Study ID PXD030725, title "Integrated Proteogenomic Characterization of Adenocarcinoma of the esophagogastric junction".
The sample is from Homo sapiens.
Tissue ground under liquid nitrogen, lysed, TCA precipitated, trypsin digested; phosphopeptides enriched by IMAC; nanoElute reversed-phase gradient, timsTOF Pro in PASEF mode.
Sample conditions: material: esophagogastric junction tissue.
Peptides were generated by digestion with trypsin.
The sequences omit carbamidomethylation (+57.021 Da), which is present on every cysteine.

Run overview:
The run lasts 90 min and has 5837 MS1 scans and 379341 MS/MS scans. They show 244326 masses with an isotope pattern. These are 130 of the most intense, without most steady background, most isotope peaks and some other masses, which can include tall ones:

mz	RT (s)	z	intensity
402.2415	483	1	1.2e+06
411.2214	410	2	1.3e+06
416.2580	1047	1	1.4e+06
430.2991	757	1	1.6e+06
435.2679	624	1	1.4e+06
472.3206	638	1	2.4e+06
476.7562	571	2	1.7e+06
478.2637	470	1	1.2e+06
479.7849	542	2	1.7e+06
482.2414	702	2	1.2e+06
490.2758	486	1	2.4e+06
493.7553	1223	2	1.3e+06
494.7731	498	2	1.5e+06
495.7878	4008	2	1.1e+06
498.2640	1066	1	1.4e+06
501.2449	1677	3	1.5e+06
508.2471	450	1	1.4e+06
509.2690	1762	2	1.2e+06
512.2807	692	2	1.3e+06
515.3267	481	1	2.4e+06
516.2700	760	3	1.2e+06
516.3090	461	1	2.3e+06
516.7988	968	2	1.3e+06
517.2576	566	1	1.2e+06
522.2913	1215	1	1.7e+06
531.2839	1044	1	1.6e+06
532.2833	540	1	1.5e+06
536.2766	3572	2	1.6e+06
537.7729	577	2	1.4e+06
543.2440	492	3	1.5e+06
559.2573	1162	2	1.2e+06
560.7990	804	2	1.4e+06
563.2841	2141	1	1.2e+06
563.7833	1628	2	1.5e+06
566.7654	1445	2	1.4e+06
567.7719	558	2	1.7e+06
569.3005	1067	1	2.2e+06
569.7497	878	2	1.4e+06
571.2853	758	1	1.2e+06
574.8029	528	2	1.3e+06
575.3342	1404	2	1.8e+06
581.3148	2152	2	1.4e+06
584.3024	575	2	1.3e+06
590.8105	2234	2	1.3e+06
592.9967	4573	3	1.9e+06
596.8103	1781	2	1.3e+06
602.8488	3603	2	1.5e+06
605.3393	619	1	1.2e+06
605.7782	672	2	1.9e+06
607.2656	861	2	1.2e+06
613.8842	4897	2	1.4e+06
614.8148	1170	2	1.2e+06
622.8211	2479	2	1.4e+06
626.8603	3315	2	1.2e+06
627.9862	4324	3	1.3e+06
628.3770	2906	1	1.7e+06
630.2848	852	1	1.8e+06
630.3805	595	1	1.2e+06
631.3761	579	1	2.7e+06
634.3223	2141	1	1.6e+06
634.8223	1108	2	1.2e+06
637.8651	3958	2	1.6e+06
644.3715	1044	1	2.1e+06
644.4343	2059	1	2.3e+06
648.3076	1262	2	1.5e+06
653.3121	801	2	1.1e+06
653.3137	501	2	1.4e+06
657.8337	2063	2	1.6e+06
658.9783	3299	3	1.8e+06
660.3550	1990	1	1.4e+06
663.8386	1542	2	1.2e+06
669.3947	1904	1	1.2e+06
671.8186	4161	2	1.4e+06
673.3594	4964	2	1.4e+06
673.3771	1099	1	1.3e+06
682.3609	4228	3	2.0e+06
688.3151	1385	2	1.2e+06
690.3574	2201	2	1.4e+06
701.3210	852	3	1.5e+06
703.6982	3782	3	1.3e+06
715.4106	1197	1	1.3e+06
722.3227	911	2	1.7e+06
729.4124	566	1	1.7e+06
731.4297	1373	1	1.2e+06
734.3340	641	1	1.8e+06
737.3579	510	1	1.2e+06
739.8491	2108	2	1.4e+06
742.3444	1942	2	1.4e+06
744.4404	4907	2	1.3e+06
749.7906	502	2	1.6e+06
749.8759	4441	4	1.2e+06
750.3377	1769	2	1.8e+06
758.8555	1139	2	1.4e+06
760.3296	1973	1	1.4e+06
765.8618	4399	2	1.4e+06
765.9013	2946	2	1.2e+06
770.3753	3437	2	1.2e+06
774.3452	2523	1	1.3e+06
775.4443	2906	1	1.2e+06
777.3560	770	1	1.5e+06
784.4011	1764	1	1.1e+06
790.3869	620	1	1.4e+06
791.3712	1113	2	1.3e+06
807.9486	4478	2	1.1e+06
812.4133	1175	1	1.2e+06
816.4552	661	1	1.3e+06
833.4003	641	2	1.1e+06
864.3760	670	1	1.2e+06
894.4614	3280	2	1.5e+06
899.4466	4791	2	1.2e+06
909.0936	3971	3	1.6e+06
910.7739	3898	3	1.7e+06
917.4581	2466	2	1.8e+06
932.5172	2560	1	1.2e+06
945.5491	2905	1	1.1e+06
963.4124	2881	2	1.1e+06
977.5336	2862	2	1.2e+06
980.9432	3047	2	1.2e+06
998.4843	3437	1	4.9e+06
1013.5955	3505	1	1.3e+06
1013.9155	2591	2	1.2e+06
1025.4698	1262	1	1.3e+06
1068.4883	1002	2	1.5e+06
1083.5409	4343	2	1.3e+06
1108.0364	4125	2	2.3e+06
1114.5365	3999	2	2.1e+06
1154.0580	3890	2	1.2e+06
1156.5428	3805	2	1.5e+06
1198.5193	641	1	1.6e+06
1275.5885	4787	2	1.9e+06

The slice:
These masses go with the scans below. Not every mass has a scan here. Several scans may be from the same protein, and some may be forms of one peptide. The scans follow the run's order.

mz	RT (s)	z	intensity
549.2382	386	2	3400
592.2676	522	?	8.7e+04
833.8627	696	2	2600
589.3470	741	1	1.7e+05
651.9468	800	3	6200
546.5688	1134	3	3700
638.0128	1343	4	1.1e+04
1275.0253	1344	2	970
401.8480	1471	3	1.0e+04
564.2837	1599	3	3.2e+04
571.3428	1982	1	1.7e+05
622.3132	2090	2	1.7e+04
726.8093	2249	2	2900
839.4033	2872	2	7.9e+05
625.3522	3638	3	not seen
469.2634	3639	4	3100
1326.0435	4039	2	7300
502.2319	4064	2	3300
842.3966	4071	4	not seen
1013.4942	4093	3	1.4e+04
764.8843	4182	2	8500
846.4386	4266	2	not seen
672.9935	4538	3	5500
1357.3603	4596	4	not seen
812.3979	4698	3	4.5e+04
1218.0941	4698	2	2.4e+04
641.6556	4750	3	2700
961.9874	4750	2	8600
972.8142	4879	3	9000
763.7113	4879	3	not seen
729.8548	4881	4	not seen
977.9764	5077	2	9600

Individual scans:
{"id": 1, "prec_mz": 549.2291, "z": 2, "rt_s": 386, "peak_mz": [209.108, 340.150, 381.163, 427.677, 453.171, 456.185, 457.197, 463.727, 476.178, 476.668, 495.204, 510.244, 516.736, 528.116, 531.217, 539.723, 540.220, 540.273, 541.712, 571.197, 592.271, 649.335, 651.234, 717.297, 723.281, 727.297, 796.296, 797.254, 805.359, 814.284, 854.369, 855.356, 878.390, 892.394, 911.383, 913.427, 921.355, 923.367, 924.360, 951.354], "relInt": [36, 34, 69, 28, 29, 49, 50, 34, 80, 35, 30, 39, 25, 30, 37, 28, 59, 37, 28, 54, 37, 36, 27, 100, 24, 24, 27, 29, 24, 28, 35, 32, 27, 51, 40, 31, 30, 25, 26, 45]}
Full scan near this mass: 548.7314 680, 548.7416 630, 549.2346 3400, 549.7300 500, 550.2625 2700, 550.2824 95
Labelled peaks:
mz,ion
717.297,y6
854.369,y7
427.677,y7²⁺
911.383,y8
456.185,y8²⁺
381.163,b3
814.284,b7
951.354,b8
476.178,b8²⁺
796.296,b7-H2O
540.220,parent-H2O²⁺
Top candidate: WGHSECGHK
ID confidence: 0.99

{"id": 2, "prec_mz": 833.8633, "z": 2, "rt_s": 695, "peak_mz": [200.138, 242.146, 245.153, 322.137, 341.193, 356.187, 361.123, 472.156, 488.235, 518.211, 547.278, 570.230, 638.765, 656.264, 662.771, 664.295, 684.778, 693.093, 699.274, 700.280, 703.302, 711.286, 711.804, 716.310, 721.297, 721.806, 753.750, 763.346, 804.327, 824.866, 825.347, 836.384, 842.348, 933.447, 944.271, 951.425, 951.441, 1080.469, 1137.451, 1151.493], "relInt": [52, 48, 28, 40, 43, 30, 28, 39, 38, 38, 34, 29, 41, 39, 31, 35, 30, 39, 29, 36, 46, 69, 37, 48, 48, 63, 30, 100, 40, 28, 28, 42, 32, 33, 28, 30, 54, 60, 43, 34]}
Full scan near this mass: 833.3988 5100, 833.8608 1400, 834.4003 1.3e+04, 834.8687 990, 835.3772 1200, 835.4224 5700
Labelled peaks:
mz,ion
763.346,y7
951.425,y9
1080.469,y10
1151.493,y11
656.264,y12²⁺
356.187,b3
716.310,b6
711.286,y13-H2O²⁺
711.804,y13-NH3²⁺
570.230,b5-NH3
699.274,b6-NH3
200.138,a2
824.866,parent-H2O²⁺
825.347,parent-NH3²⁺
Top candidate: NLQCAESTTCQAGAR
ID confidence: 0.90

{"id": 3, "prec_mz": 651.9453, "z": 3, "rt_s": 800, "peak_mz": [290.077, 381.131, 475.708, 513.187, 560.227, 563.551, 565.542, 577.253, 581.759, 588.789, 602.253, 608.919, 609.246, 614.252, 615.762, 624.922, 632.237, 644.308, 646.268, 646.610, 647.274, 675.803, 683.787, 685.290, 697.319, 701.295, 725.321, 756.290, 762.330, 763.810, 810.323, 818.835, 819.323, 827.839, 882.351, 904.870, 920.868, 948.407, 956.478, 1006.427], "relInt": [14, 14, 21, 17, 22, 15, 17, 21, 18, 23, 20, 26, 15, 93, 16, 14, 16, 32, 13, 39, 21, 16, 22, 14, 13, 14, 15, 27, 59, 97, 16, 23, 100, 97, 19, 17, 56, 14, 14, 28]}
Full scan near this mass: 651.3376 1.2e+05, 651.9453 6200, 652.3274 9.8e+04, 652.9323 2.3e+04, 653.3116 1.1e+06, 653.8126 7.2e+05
Labelled peaks:
mz,ion
577.253,y4
762.330,y6
948.407,y7
683.787,y11²⁺
763.810,y12²⁺
827.839,y13²⁺
920.868,y14²⁺
614.252,y14³⁺
725.321,b5
1006.427,b8
560.227,y4-NH3
818.835,y13-H2O²⁺
819.323,y13-NH3²⁺
697.319,a5
646.268,parent-NH3³⁺
513.187,internal QCHS
Top candidate: IWQCHSHGWGQQNCR
ID confidence: 0.99

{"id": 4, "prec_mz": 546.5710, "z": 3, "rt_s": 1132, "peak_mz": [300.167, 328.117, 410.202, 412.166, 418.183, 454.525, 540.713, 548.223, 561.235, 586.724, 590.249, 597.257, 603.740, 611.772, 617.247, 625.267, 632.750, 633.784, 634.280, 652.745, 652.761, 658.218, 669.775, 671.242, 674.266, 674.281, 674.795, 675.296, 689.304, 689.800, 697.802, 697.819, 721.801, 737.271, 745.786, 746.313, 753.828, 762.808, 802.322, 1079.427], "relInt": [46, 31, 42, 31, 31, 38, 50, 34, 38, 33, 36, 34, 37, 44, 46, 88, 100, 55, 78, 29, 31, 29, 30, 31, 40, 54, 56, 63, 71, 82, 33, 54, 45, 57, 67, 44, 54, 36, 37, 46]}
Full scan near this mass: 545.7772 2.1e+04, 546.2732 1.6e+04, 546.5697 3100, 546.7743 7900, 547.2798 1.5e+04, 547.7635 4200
Labelled peaks:
mz,ion
689.304,y6
669.775,y11²⁺
762.808,y12²⁺
300.167,b2
625.267,b10²⁺
Top candidate: IWQCHSHGWGQQN
ID confidence: 0.70

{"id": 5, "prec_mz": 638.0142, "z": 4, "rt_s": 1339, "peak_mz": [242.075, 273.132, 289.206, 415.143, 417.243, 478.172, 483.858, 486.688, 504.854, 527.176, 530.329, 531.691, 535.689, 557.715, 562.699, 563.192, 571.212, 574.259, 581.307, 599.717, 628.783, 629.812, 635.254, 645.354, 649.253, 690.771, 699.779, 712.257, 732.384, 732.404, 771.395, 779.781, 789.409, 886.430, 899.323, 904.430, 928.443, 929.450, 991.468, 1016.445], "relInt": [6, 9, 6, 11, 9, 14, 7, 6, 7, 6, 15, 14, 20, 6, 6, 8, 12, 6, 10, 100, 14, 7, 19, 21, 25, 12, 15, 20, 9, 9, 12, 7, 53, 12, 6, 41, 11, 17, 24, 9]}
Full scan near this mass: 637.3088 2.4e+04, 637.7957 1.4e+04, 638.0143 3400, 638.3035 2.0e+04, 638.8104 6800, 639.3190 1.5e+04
Labelled peaks:
mz,ion
417.243,y3
530.329,y4
645.354,y5
732.384,y6
789.409,y7
904.430,y8
991.468,y9
712.257,b5
478.172,b7²⁺
535.689,b8²⁺
571.212,b9²⁺
599.717,b10²⁺
649.253,b11²⁺
699.779,b12²⁺
779.781,b13²⁺
771.395,y7-H2O
886.430,y8-H2O
527.176,b8-NH3²⁺
562.699,b9-NH3²⁺
690.771,b12-H2O²⁺
273.132,a2
Top candidate: HYCNHNEDAGVTCSDGSDLELR
ID confidence: 0.99

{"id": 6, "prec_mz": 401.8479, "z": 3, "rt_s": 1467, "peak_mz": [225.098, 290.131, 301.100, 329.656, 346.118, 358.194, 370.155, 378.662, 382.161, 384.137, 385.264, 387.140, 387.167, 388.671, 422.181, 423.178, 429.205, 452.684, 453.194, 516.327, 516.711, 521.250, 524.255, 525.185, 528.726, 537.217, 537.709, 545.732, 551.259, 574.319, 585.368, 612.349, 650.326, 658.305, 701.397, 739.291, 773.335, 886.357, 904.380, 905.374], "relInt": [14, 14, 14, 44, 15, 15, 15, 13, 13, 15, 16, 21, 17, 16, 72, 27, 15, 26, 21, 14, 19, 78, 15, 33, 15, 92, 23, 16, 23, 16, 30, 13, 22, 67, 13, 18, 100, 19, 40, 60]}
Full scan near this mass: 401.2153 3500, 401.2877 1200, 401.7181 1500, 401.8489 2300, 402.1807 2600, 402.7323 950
Labelled peaks:
mz,ion
422.181,y3
521.250,y4
658.305,y5
329.656,y5²⁺
773.335,y6
387.167,y6²⁺
904.380,y7
452.684,y7²⁺
545.732,y8²⁺
378.662,y6-NH3²⁺
886.357,y7-H2O
537.217,y8-NH3²⁺
Top candidate: IWMDHVSCR
ID confidence: 0.99

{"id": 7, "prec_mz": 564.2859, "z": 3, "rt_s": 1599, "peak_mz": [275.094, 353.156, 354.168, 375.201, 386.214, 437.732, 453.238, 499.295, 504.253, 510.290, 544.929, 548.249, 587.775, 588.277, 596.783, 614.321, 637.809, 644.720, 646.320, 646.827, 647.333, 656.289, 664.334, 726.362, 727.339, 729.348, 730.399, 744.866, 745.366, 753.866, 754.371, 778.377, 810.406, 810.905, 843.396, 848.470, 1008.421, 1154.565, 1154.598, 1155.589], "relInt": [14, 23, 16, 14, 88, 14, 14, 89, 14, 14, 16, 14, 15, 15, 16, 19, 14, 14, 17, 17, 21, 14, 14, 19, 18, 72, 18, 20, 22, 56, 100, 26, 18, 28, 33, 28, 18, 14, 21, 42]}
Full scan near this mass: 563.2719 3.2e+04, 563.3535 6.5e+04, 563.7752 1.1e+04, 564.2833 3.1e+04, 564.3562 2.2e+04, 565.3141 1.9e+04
Labelled peaks:
mz,ion
386.214,y3
499.295,y4
614.321,y5
729.348,y6
843.396,y7
1154.565,y10
646.320,y11²⁺
753.866,y13²⁺
810.406,y14²⁺
848.470,b8
596.783,b11²⁺
637.809,y11-NH3²⁺
744.866,y13-H2O²⁺
587.775,b11-H2O²⁺
588.277,b11-NH3²⁺
353.156,internal SQH
656.289,internal PTLNDD
646.827,y11²⁺ 13C
647.333,y11²⁺ 13C2
745.366,y13-H2O²⁺ 13C
754.371,y13²⁺ 13C
810.905,y14²⁺ 13C
Top candidate: ALSQHPTLNDDLPNR
ID confidence: 0.99

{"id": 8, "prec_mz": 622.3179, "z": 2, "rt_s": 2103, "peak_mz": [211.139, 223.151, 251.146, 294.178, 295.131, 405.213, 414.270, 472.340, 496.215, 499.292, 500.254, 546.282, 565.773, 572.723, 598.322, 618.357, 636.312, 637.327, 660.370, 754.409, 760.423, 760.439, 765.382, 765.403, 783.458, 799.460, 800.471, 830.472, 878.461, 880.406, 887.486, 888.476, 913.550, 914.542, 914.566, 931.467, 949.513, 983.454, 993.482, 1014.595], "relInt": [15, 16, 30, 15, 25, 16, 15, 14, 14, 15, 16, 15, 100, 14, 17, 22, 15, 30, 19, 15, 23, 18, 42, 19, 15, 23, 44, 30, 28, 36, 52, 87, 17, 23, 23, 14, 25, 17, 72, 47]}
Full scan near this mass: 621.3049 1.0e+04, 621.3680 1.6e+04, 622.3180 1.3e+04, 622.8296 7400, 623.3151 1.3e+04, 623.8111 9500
Labelled peaks:
mz,ion
294.178,y2
880.406,y8
993.482,y9
565.773,y10²⁺
251.146,b2
405.213,y3-H2O
223.151,a2
Top candidate: IHLGGDEVEFK
ID confidence: 0.75

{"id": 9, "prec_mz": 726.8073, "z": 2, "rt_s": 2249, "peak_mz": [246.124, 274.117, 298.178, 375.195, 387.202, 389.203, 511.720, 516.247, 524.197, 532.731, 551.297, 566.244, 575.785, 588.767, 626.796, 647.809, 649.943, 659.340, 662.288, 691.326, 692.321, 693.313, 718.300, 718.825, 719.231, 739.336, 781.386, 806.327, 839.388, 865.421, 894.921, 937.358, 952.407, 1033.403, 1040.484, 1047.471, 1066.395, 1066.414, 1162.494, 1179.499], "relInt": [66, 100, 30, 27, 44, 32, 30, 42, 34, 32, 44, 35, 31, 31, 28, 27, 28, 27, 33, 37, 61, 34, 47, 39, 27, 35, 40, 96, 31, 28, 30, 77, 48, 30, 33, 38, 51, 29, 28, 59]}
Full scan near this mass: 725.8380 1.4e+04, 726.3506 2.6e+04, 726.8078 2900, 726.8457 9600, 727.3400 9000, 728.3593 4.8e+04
Labelled peaks:
mz,ion
806.327,y7
937.358,y8
1066.414,y9
1179.499,y10
274.117,b2
387.202,b3
516.247,b4
246.124,a2
718.300,parent-NH3²⁺
Top candidate: CLLEMTDDDANR
ID confidence: 0.90

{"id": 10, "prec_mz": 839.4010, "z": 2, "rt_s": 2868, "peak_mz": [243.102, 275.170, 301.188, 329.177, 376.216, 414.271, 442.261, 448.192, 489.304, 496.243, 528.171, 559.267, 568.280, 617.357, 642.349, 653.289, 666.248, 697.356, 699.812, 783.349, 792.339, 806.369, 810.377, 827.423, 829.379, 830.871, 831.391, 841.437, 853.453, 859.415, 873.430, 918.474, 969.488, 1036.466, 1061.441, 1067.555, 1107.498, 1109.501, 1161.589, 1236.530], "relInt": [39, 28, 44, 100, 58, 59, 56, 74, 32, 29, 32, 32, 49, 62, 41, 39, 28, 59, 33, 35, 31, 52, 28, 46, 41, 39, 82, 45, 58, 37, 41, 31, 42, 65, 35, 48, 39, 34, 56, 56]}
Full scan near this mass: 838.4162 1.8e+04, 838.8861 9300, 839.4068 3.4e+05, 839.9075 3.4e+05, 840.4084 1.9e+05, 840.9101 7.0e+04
Labelled peaks:
mz,ion
806.369,y7
1036.466,y9
1107.498,y10
1236.530,y11
329.177,b4
442.261,b5
642.349,b7
301.188,a4
414.271,a5
Top candidate: SAGIIEATEAEDVMNK
ID confidence: 0.90

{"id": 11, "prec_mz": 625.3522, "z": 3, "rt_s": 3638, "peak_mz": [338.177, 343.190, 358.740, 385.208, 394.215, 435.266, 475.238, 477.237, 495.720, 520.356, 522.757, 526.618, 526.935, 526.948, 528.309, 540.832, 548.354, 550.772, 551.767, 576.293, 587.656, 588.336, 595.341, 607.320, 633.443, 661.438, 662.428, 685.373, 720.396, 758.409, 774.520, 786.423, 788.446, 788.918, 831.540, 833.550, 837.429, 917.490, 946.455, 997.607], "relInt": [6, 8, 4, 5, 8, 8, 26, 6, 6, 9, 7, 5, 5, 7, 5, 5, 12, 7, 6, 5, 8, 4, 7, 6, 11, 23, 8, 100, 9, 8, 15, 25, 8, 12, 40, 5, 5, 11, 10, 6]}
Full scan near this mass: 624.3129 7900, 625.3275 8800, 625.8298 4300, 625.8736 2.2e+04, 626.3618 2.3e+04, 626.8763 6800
Labelled peaks:
mz,ion
338.177,y2
475.238,y3
685.373,y5
343.190,y5²⁺
786.423,y6
946.455,y7
550.772,y9²⁺
607.320,y10²⁺
720.396,y12²⁺
788.918,y13²⁺
587.656,y15³⁺
435.266,b4
548.354,b5
661.438,b6
774.520,b7
831.540,b8
595.341,b11²⁺
385.208,y6-NH3²⁺
520.356,a5
633.443,a6
Top candidate: LALHLLLGPCTPIHYR
ID confidence: 0.99

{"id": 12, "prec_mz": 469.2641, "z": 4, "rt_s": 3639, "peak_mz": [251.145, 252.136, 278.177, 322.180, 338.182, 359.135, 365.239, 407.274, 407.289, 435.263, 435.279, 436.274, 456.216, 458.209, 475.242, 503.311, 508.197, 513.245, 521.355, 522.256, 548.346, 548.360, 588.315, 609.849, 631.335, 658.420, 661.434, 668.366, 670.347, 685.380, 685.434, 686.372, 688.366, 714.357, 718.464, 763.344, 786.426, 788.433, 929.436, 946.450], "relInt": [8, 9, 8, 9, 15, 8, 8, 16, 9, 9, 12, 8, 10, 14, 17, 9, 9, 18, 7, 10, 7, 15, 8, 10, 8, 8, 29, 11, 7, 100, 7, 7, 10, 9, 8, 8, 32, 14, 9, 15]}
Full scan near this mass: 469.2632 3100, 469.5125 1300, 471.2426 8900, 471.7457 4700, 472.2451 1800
Same neutral mass as scan 11, at another charge and at about the same time. The peaks in common include that scan's b5, b6, y2, y3, y5, y6 and y7.
Labelled peaks:
mz,ion
338.182,y2
475.242,y3
588.315,y4
685.380,y5
786.426,y6
946.450,y7
522.256,y8²⁺
435.279,b4
548.360,b5
661.434,b6
458.209,y3-NH3
929.436,y7-NH3
513.245,y8-H2O²⁺
407.274,b8-H2O²⁺
Top candidate: LALHLLLGPCTPIHYR
ID confidence: 0.99

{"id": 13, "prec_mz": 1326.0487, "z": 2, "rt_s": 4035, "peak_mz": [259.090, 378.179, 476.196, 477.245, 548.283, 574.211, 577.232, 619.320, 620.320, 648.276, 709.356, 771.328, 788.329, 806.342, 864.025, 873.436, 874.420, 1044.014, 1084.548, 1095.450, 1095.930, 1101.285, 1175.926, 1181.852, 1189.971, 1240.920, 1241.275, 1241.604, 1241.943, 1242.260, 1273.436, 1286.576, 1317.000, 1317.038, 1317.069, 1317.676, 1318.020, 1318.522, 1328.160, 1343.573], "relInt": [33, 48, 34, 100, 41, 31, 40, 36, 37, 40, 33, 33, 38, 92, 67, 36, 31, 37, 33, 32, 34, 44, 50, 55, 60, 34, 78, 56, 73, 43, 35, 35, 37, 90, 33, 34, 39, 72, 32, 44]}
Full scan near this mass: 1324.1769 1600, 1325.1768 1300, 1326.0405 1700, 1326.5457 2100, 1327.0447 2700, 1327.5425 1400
Labelled peaks:
mz,ion
378.179,y3
477.245,y4
548.283,y5
619.320,y6
1095.450,y19²⁺
648.276,b5
806.342,b7
788.329,b7-H2O
1317.038,parent-H2O²⁺
Top candidate: FQGEWGTICDDGWDSYDAAVACK
ID confidence: 0.90

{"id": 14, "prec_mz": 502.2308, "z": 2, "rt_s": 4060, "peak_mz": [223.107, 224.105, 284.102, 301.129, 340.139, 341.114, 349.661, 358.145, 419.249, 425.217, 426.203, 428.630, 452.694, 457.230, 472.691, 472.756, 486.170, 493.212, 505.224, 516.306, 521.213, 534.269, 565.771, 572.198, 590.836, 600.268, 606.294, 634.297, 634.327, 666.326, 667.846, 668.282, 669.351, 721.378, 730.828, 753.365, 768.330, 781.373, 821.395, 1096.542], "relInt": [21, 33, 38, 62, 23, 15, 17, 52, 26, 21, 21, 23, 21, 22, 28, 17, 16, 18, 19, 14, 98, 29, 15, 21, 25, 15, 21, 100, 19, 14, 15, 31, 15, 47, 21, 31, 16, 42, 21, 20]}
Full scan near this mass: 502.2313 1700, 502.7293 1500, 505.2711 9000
Labelled peaks:
mz,ion
223.107,y2
301.129,b2
521.213,b4
634.297,b5
340.139,b3-H2O
Top candidate: YHGYIFGF
ID confidence: 0.99

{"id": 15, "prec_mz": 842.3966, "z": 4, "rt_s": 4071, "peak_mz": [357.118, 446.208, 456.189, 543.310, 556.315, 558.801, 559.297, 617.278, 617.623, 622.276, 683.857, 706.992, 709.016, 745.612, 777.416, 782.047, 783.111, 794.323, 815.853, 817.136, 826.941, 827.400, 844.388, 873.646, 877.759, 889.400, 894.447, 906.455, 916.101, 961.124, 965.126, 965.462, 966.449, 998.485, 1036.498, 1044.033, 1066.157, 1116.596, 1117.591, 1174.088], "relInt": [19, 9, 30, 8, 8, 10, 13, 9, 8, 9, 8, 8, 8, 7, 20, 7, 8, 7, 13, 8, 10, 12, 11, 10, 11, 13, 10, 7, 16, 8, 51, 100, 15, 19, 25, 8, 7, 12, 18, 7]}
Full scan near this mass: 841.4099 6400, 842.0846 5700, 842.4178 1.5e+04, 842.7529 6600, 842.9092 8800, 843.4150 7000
Labelled peaks:
mz,ion
543.310,y5
777.416,y7
906.455,y8
1116.596,y10
558.801,y10²⁺
826.941,y15²⁺
782.047,y21³⁺
877.759,y24³⁺
916.101,y25³⁺
965.126,y26³⁺
357.118,b3-H2O
456.189,b4-H2O
965.462,y26³⁺ 13C
Top candidate: EMNVFDGVMVCTGHHTNAHLPLESFPGIEK
ID confidence: 0.90

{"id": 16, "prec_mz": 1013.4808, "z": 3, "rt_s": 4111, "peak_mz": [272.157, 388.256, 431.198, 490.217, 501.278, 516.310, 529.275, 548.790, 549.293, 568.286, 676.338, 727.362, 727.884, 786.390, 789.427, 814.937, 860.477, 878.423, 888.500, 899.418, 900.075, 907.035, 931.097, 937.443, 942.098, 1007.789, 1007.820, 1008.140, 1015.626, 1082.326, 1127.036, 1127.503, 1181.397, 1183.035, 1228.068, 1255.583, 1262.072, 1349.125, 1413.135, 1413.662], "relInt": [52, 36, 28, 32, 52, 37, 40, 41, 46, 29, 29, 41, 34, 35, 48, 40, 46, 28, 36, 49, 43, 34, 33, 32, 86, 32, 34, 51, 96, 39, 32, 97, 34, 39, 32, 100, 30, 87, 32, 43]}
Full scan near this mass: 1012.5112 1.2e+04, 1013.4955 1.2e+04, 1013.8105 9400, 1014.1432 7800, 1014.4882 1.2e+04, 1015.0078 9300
Labelled peaks:
mz,ion
388.256,y3
516.310,y4
676.338,y5
789.427,y6
888.500,y7
548.790,y9²⁺
1255.583,y21²⁺
942.098,y24³⁺
272.157,b3
529.275,b5
1262.072,b22²⁺
937.443,y15-H2O²⁺
568.286,b6-H2O
501.278,a5
1007.789,parent-NH3³⁺
549.293,y9²⁺ 13C
Top candidate: TLGAWGSLCNSHWDIEDAHVLCQQLK
ID confidence: 0.90

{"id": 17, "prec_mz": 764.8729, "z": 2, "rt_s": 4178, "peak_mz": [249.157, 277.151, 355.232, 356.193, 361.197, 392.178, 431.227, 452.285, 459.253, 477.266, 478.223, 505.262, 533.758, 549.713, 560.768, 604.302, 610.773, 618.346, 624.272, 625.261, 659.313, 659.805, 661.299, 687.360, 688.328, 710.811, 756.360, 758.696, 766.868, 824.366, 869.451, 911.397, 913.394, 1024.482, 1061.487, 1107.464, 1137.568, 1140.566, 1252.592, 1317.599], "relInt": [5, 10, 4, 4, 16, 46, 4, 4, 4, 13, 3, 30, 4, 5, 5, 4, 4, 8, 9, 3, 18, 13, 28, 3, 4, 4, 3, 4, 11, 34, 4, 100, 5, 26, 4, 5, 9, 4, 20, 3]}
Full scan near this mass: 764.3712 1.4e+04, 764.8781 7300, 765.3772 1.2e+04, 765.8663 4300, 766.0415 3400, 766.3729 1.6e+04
Labelled peaks:
mz,ion
361.197,y2
661.299,y5
824.366,y6
911.397,y7
1024.482,y8
1137.568,y9
1252.592,y10
277.151,b2
392.178,b3
505.262,b4
618.346,b5
560.768,y9-NH3²⁺
687.360,b6-H2O
249.157,a2
477.266,a4
756.360,parent-NH3²⁺
Top candidate: YLDLISYGQDWR
ID confidence: 0.99

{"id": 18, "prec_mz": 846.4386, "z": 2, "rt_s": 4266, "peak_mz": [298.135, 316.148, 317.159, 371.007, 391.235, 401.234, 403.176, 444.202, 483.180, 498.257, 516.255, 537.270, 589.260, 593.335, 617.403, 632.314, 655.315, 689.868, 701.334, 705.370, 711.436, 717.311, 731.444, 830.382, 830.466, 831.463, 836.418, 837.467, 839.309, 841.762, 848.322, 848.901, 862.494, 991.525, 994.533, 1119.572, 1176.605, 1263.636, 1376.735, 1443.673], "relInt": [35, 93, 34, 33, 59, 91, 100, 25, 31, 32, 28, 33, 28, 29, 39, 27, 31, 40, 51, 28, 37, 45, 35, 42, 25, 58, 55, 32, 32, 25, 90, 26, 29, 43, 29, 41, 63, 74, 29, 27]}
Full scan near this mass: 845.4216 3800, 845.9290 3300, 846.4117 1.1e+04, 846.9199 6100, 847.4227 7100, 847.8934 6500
Labelled peaks:
mz,ion
391.235,y3
617.403,y5
731.444,y6
862.494,y7
991.525,y8
1119.572,y9
1176.605,y10
1263.636,y11
632.314,y11²⁺
1376.735,y12
316.148,b3
701.334,b7
830.382,b8
298.135,b3-H2O
498.257,b5-H2O
Top candidate: LSDISGQEMNLLLMK
ID confidence: 0.99

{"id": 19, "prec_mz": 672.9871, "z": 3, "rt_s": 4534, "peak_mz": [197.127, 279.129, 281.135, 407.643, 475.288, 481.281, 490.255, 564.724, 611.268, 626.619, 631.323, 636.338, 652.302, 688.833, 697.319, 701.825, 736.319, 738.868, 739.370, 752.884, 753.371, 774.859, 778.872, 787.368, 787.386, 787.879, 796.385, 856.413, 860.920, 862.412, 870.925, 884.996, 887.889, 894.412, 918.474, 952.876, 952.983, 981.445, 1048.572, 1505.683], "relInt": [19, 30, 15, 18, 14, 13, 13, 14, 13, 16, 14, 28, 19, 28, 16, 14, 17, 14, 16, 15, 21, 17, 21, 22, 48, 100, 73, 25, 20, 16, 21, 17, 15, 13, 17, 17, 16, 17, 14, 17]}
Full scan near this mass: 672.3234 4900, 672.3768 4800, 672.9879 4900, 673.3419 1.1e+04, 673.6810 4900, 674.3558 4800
Labelled peaks:
mz,ion
279.129,y2
631.323,b10²⁺
688.833,b11²⁺
752.884,b12²⁺
796.385,b13²⁺
787.386,b13-H2O²⁺
787.879,b13-NH3²⁺
860.920,b14-H2O²⁺
Top candidate: FNVLHWHIVDDQSFPY
ID confidence: 0.60

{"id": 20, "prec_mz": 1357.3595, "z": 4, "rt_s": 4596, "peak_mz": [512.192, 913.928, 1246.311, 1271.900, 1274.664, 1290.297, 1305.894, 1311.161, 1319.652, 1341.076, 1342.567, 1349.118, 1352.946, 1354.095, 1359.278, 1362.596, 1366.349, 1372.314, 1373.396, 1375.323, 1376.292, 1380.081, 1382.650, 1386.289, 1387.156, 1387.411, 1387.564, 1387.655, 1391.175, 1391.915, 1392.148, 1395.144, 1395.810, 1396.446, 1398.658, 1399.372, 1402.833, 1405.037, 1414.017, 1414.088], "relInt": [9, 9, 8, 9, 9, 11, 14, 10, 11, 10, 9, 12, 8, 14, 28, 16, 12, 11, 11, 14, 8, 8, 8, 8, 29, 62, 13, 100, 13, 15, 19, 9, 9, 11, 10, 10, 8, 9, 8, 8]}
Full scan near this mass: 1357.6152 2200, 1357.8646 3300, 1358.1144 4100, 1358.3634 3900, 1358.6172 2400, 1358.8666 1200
Labelled peaks: no assignments
Top candidate: no peptide assigned

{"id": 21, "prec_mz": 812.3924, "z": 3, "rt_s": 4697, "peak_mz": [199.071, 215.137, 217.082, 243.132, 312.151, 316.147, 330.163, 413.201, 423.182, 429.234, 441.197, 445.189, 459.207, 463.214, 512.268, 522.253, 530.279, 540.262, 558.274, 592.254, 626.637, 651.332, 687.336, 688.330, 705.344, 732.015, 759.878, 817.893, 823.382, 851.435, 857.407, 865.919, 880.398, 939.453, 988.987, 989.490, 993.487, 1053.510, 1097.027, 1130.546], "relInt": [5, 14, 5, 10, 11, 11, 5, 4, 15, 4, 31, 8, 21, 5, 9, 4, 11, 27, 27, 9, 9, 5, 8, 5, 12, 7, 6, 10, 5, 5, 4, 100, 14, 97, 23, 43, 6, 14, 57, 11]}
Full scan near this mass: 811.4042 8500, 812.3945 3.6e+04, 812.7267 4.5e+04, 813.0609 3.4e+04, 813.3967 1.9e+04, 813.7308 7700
Labelled peaks:
mz,ion
651.332,y5
823.382,y7
880.398,y8
993.487,y9
1130.546,y10
759.878,y13²⁺
865.919,y15²⁺
939.453,y16²⁺
988.987,y17²⁺
1053.510,y18²⁺
1097.027,y19²⁺
243.132,b2
330.163,b3
459.207,b4
558.274,b5
705.344,b6
857.407,y15-NH3²⁺
312.151,b3-H2O
441.197,b4-H2O
540.262,b5-H2O
687.336,b6-H2O
215.137,a2
530.279,a5
199.071,internal SE-H2O
217.082,internal SE
316.147,internal SEV
429.234,internal ISEV
463.214,internal SEVF
989.490,y17²⁺ 13C
Top candidate: EISEVFPDQFIHLGGDEVEFK
ID confidence: 0.99

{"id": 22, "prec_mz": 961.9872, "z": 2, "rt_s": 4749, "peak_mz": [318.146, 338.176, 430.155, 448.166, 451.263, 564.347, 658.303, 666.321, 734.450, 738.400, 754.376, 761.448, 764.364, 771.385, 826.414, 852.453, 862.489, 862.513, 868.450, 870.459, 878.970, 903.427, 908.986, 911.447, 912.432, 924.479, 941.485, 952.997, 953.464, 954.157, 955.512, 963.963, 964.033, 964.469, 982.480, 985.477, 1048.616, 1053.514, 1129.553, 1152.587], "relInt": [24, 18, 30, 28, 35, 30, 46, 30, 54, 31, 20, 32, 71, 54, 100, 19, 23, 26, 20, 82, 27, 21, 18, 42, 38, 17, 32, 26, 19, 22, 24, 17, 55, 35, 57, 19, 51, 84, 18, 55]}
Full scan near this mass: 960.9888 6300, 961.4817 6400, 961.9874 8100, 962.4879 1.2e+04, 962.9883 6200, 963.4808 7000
Labelled peaks:
mz,ion
764.364,y7
911.447,y8
982.480,y9
1053.514,y10
1152.587,y11
738.400,y14²⁺
448.166,b5
658.303,b7
771.385,b8
870.459,b9
941.485,b10
964.469,y9-H2O
430.155,b5-H2O
754.376,b8-NH3
852.453,b9-H2O
924.479,b10-NH3
952.997,parent-H2O²⁺
953.464,parent-NH3²⁺
Top candidate: TN(deam)GSSPLLVAAFGACSLTR
ID confidence: 0.85

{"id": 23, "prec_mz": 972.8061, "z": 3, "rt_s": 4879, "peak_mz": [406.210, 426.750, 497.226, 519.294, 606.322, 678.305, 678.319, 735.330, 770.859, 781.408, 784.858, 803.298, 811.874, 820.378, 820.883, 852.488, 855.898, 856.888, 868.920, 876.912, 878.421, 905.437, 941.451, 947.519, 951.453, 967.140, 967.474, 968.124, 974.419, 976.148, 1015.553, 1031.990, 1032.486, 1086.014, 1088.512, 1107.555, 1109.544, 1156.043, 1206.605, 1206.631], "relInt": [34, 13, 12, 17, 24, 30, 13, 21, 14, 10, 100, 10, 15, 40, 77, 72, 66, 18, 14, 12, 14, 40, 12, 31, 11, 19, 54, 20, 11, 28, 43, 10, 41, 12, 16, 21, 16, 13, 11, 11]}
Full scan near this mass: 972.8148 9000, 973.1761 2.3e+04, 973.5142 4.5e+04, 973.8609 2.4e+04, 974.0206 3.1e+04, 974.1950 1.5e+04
Labelled peaks:
mz,ion
406.210,y3
519.294,y4
606.322,y5
947.519,y8
1107.555,y9
1206.631,y10
781.408,y14²⁺
1088.512,y19²⁺
878.421,b7
497.226,b8²⁺
678.305,b11²⁺
735.330,b12²⁺
784.858,b13²⁺
820.378,b14²⁺
855.898,b15²⁺
905.437,b16²⁺
1156.043,b20²⁺
811.874,b14-NH3²⁺
967.140,parent-NH3³⁺
820.883,b14²⁺ 13C
967.474,parent-NH3³⁺ 13C
Top candidate: HQNTFLHDSFQNVAAVCDLLSIVCK
ID confidence: 0.99

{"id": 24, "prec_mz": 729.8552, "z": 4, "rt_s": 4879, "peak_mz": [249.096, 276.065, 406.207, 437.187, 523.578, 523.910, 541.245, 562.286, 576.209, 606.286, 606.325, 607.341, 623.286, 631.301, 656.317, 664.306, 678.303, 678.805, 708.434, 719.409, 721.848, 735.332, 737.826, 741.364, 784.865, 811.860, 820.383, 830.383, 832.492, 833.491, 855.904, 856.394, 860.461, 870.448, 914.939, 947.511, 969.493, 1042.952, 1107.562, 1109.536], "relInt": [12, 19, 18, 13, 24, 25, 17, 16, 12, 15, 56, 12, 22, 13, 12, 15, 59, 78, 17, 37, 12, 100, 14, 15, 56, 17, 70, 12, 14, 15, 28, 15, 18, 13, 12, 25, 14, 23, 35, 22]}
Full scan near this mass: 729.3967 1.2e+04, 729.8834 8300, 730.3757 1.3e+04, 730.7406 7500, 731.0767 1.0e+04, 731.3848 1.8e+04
The same neutral mass as scan 23, at another charge and at about the same time. Recurring here: scan 23's b12²⁺, b13²⁺, b14²⁺, b15²⁺, y3, y5, y8 and y9.
Labelled peaks:
mz,ion
406.207,y3
606.325,y5
719.409,y6
832.492,y7
947.511,y8
1107.562,y9
741.364,b6
678.303,b11²⁺
735.332,b12²⁺
784.865,b13²⁺
523.578,b13³⁺
820.383,b14²⁺
855.904,b15²⁺
1042.952,b18²⁺
249.096,b2-NH3
811.860,b14-NH3²⁺
276.065,internal CD
523.910,b13³⁺ 13C
678.805,b11²⁺ 13C
833.491,y7 13C
Top candidate: HQNTFLHDSFQNVAAVCDLLSIVCK
ID confidence: 0.99

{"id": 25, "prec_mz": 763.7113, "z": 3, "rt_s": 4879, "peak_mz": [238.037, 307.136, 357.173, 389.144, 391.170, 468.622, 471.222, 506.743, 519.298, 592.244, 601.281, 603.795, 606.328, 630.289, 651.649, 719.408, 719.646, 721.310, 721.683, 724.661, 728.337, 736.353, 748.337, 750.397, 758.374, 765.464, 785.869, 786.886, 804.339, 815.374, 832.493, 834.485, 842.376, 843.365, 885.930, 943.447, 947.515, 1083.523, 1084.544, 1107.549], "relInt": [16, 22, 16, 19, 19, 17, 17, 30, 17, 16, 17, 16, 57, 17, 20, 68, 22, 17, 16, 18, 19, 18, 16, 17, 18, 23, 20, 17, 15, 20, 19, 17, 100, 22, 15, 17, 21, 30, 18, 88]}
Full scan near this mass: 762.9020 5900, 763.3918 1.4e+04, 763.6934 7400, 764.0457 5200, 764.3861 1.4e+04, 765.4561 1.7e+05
Relative to scan 24, the neutral mass is about 627.28 Da lighter. Shared peaks include scan 24's y5, y6, y7, y8 and y9. Shifted by that mass, divided by the ion's charge: scan 24's b13²⁺ to 471.222 (b8²⁺ here), b14²⁺ to 506.743 (b9²⁺ here).
Labelled peaks:
mz,ion
519.298,y4
606.328,y5
719.408,y6
832.493,y7
947.515,y8
1107.549,y9
728.337,b6
842.376,b7
471.222,b8²⁺
506.743,b9²⁺
1083.523,b10
785.869,b14²⁺
885.930,b16²⁺
Top candidate: LHDSFQNVAAVCDLLSIVCK
ID confidence: 0.99

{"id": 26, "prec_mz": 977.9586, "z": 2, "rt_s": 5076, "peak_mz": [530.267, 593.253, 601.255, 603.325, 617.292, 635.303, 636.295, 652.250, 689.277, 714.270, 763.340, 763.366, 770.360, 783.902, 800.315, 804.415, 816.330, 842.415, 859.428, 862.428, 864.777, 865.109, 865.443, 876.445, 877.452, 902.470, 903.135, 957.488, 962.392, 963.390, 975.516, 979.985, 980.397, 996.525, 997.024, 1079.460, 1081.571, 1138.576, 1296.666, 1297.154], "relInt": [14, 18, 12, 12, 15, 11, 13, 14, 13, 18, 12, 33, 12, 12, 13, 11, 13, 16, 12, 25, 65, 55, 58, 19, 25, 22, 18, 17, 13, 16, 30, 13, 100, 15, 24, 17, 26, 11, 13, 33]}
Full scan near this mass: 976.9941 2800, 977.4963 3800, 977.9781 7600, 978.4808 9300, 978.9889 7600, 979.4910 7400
Labelled peaks:
mz,ion
689.277,y6
980.397,y8
1079.460,y9
635.303,b6
763.366,b7
876.445,b8
975.516,b9
1138.576,b10
800.315,y7-NH3
962.392,y8-H2O
617.292,b6-H2O
Top candidate: GLETFSQLVYQDSYGTF
ID confidence: 0.90

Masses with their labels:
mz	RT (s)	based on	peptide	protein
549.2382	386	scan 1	WGHSECGHK	CD163
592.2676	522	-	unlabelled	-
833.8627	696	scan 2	NLQCAESTTCQAGAR	TUBGCP5
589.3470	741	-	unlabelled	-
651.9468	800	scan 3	IWQCHSHGWGQQNCR	CD163
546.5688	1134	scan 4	IWQCHSHGWGQQN (uncertain)	CD163, if the peptide is right
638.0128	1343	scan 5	HYCNHNEDAGVTCSDGSDLELR	CD163
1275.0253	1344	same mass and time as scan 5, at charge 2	HYCNHNEDAGVTCSDGSDLELR	CD163
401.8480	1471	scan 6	IWMDHVSCR	CD163
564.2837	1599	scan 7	ALSQHPTLNDDLPNR	FMO5
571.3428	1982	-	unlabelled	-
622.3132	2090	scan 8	IHLGGDEVEFK (uncertain)	HEXB, if the peptide is right
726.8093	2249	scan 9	CLLEMTDDDANR	FOCAD
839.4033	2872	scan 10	SAGIIEATEAEDVMNK	FOCAD
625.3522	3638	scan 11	LALHLLLGPCTPIHYR	FMO5
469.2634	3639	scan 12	LALHLLLGPCTPIHYR	FMO5
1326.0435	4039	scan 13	FQGEWGTICDDGWDSYDAAVACK	CD163
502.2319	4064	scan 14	YHGYIFGF	HEXB
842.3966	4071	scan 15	EMNVFDGVMVCTGHHTNAHLPLESFPGIEK	FMO5
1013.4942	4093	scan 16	TLGAWGSLCNSHWDIEDAHVLCQQLK	CD163
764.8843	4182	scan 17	YLDLISYGQDWR	HEXB
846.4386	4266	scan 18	LSDISGQEMNLLLMK	FOCAD
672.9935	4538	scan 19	FNVLHWHIVDDQSFPY (uncertain)	HEXB, if the peptide is right
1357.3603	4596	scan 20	unlabelled	-
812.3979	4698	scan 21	EISEVFPDQFIHLGGDEVEFK	HEXB
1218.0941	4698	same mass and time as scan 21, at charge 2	EISEVFPDQFIHLGGDEVEFK	HEXB
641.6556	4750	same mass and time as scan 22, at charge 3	TN(deam)GSSPLLVAAFGACSLTR	NAXD
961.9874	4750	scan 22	TN(deam)GSSPLLVAAFGACSLTR	NAXD
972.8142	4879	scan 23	HQNTFLHDSFQNVAAVCDLLSIVCK	RNASE6
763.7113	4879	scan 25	LHDSFQNVAAVCDLLSIVCK	RNASE6
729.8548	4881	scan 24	HQNTFLHDSFQNVAAVCDLLSIVCK	RNASE6
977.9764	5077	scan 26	GLETFSQLVYQDSYGTF	HEXB

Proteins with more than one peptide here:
- Scans 1, 3, 5, 6, 13 and 16: 6 peptides of Scavenger receptor cysteine-rich type 1 protein M130 (CD163, Q86VB7). These scans cover residues 113-121, 283-305, 353-374, 600-625, 795-809 and 1013-1021 of its 1156 residues. Scan 4 may belong here too.
- Scans 7, 11, 12 and 15: 3 peptides of Flavin-containing monooxygenase 5 (FMO5, P49326). These scans cover residues 137-166, 278-292 and 459-474 of its 533 residues.
- Scans 9, 10 and 18: 3 peptides of Focadhesin (FOCAD, Q5VW36). These scans cover residues 1105-1119, 1200-1215 and 1559-1570 of its 1801 residues.
- Scans 14, 17, 21 and 26: 4 peptides of Beta-hexosaminidase subunit beta (HEXB, P07686). These scans cover residues 101-108, 171-187, 339-359 and 450-461 of its 556 residues. Scans 8 and 19 may belong here too.
- Scans 23, 24 and 25: 2 peptides of Ribonuclease K6 (RNASE6, Q93091). These scans cover residues 62-86 of its 150 residues.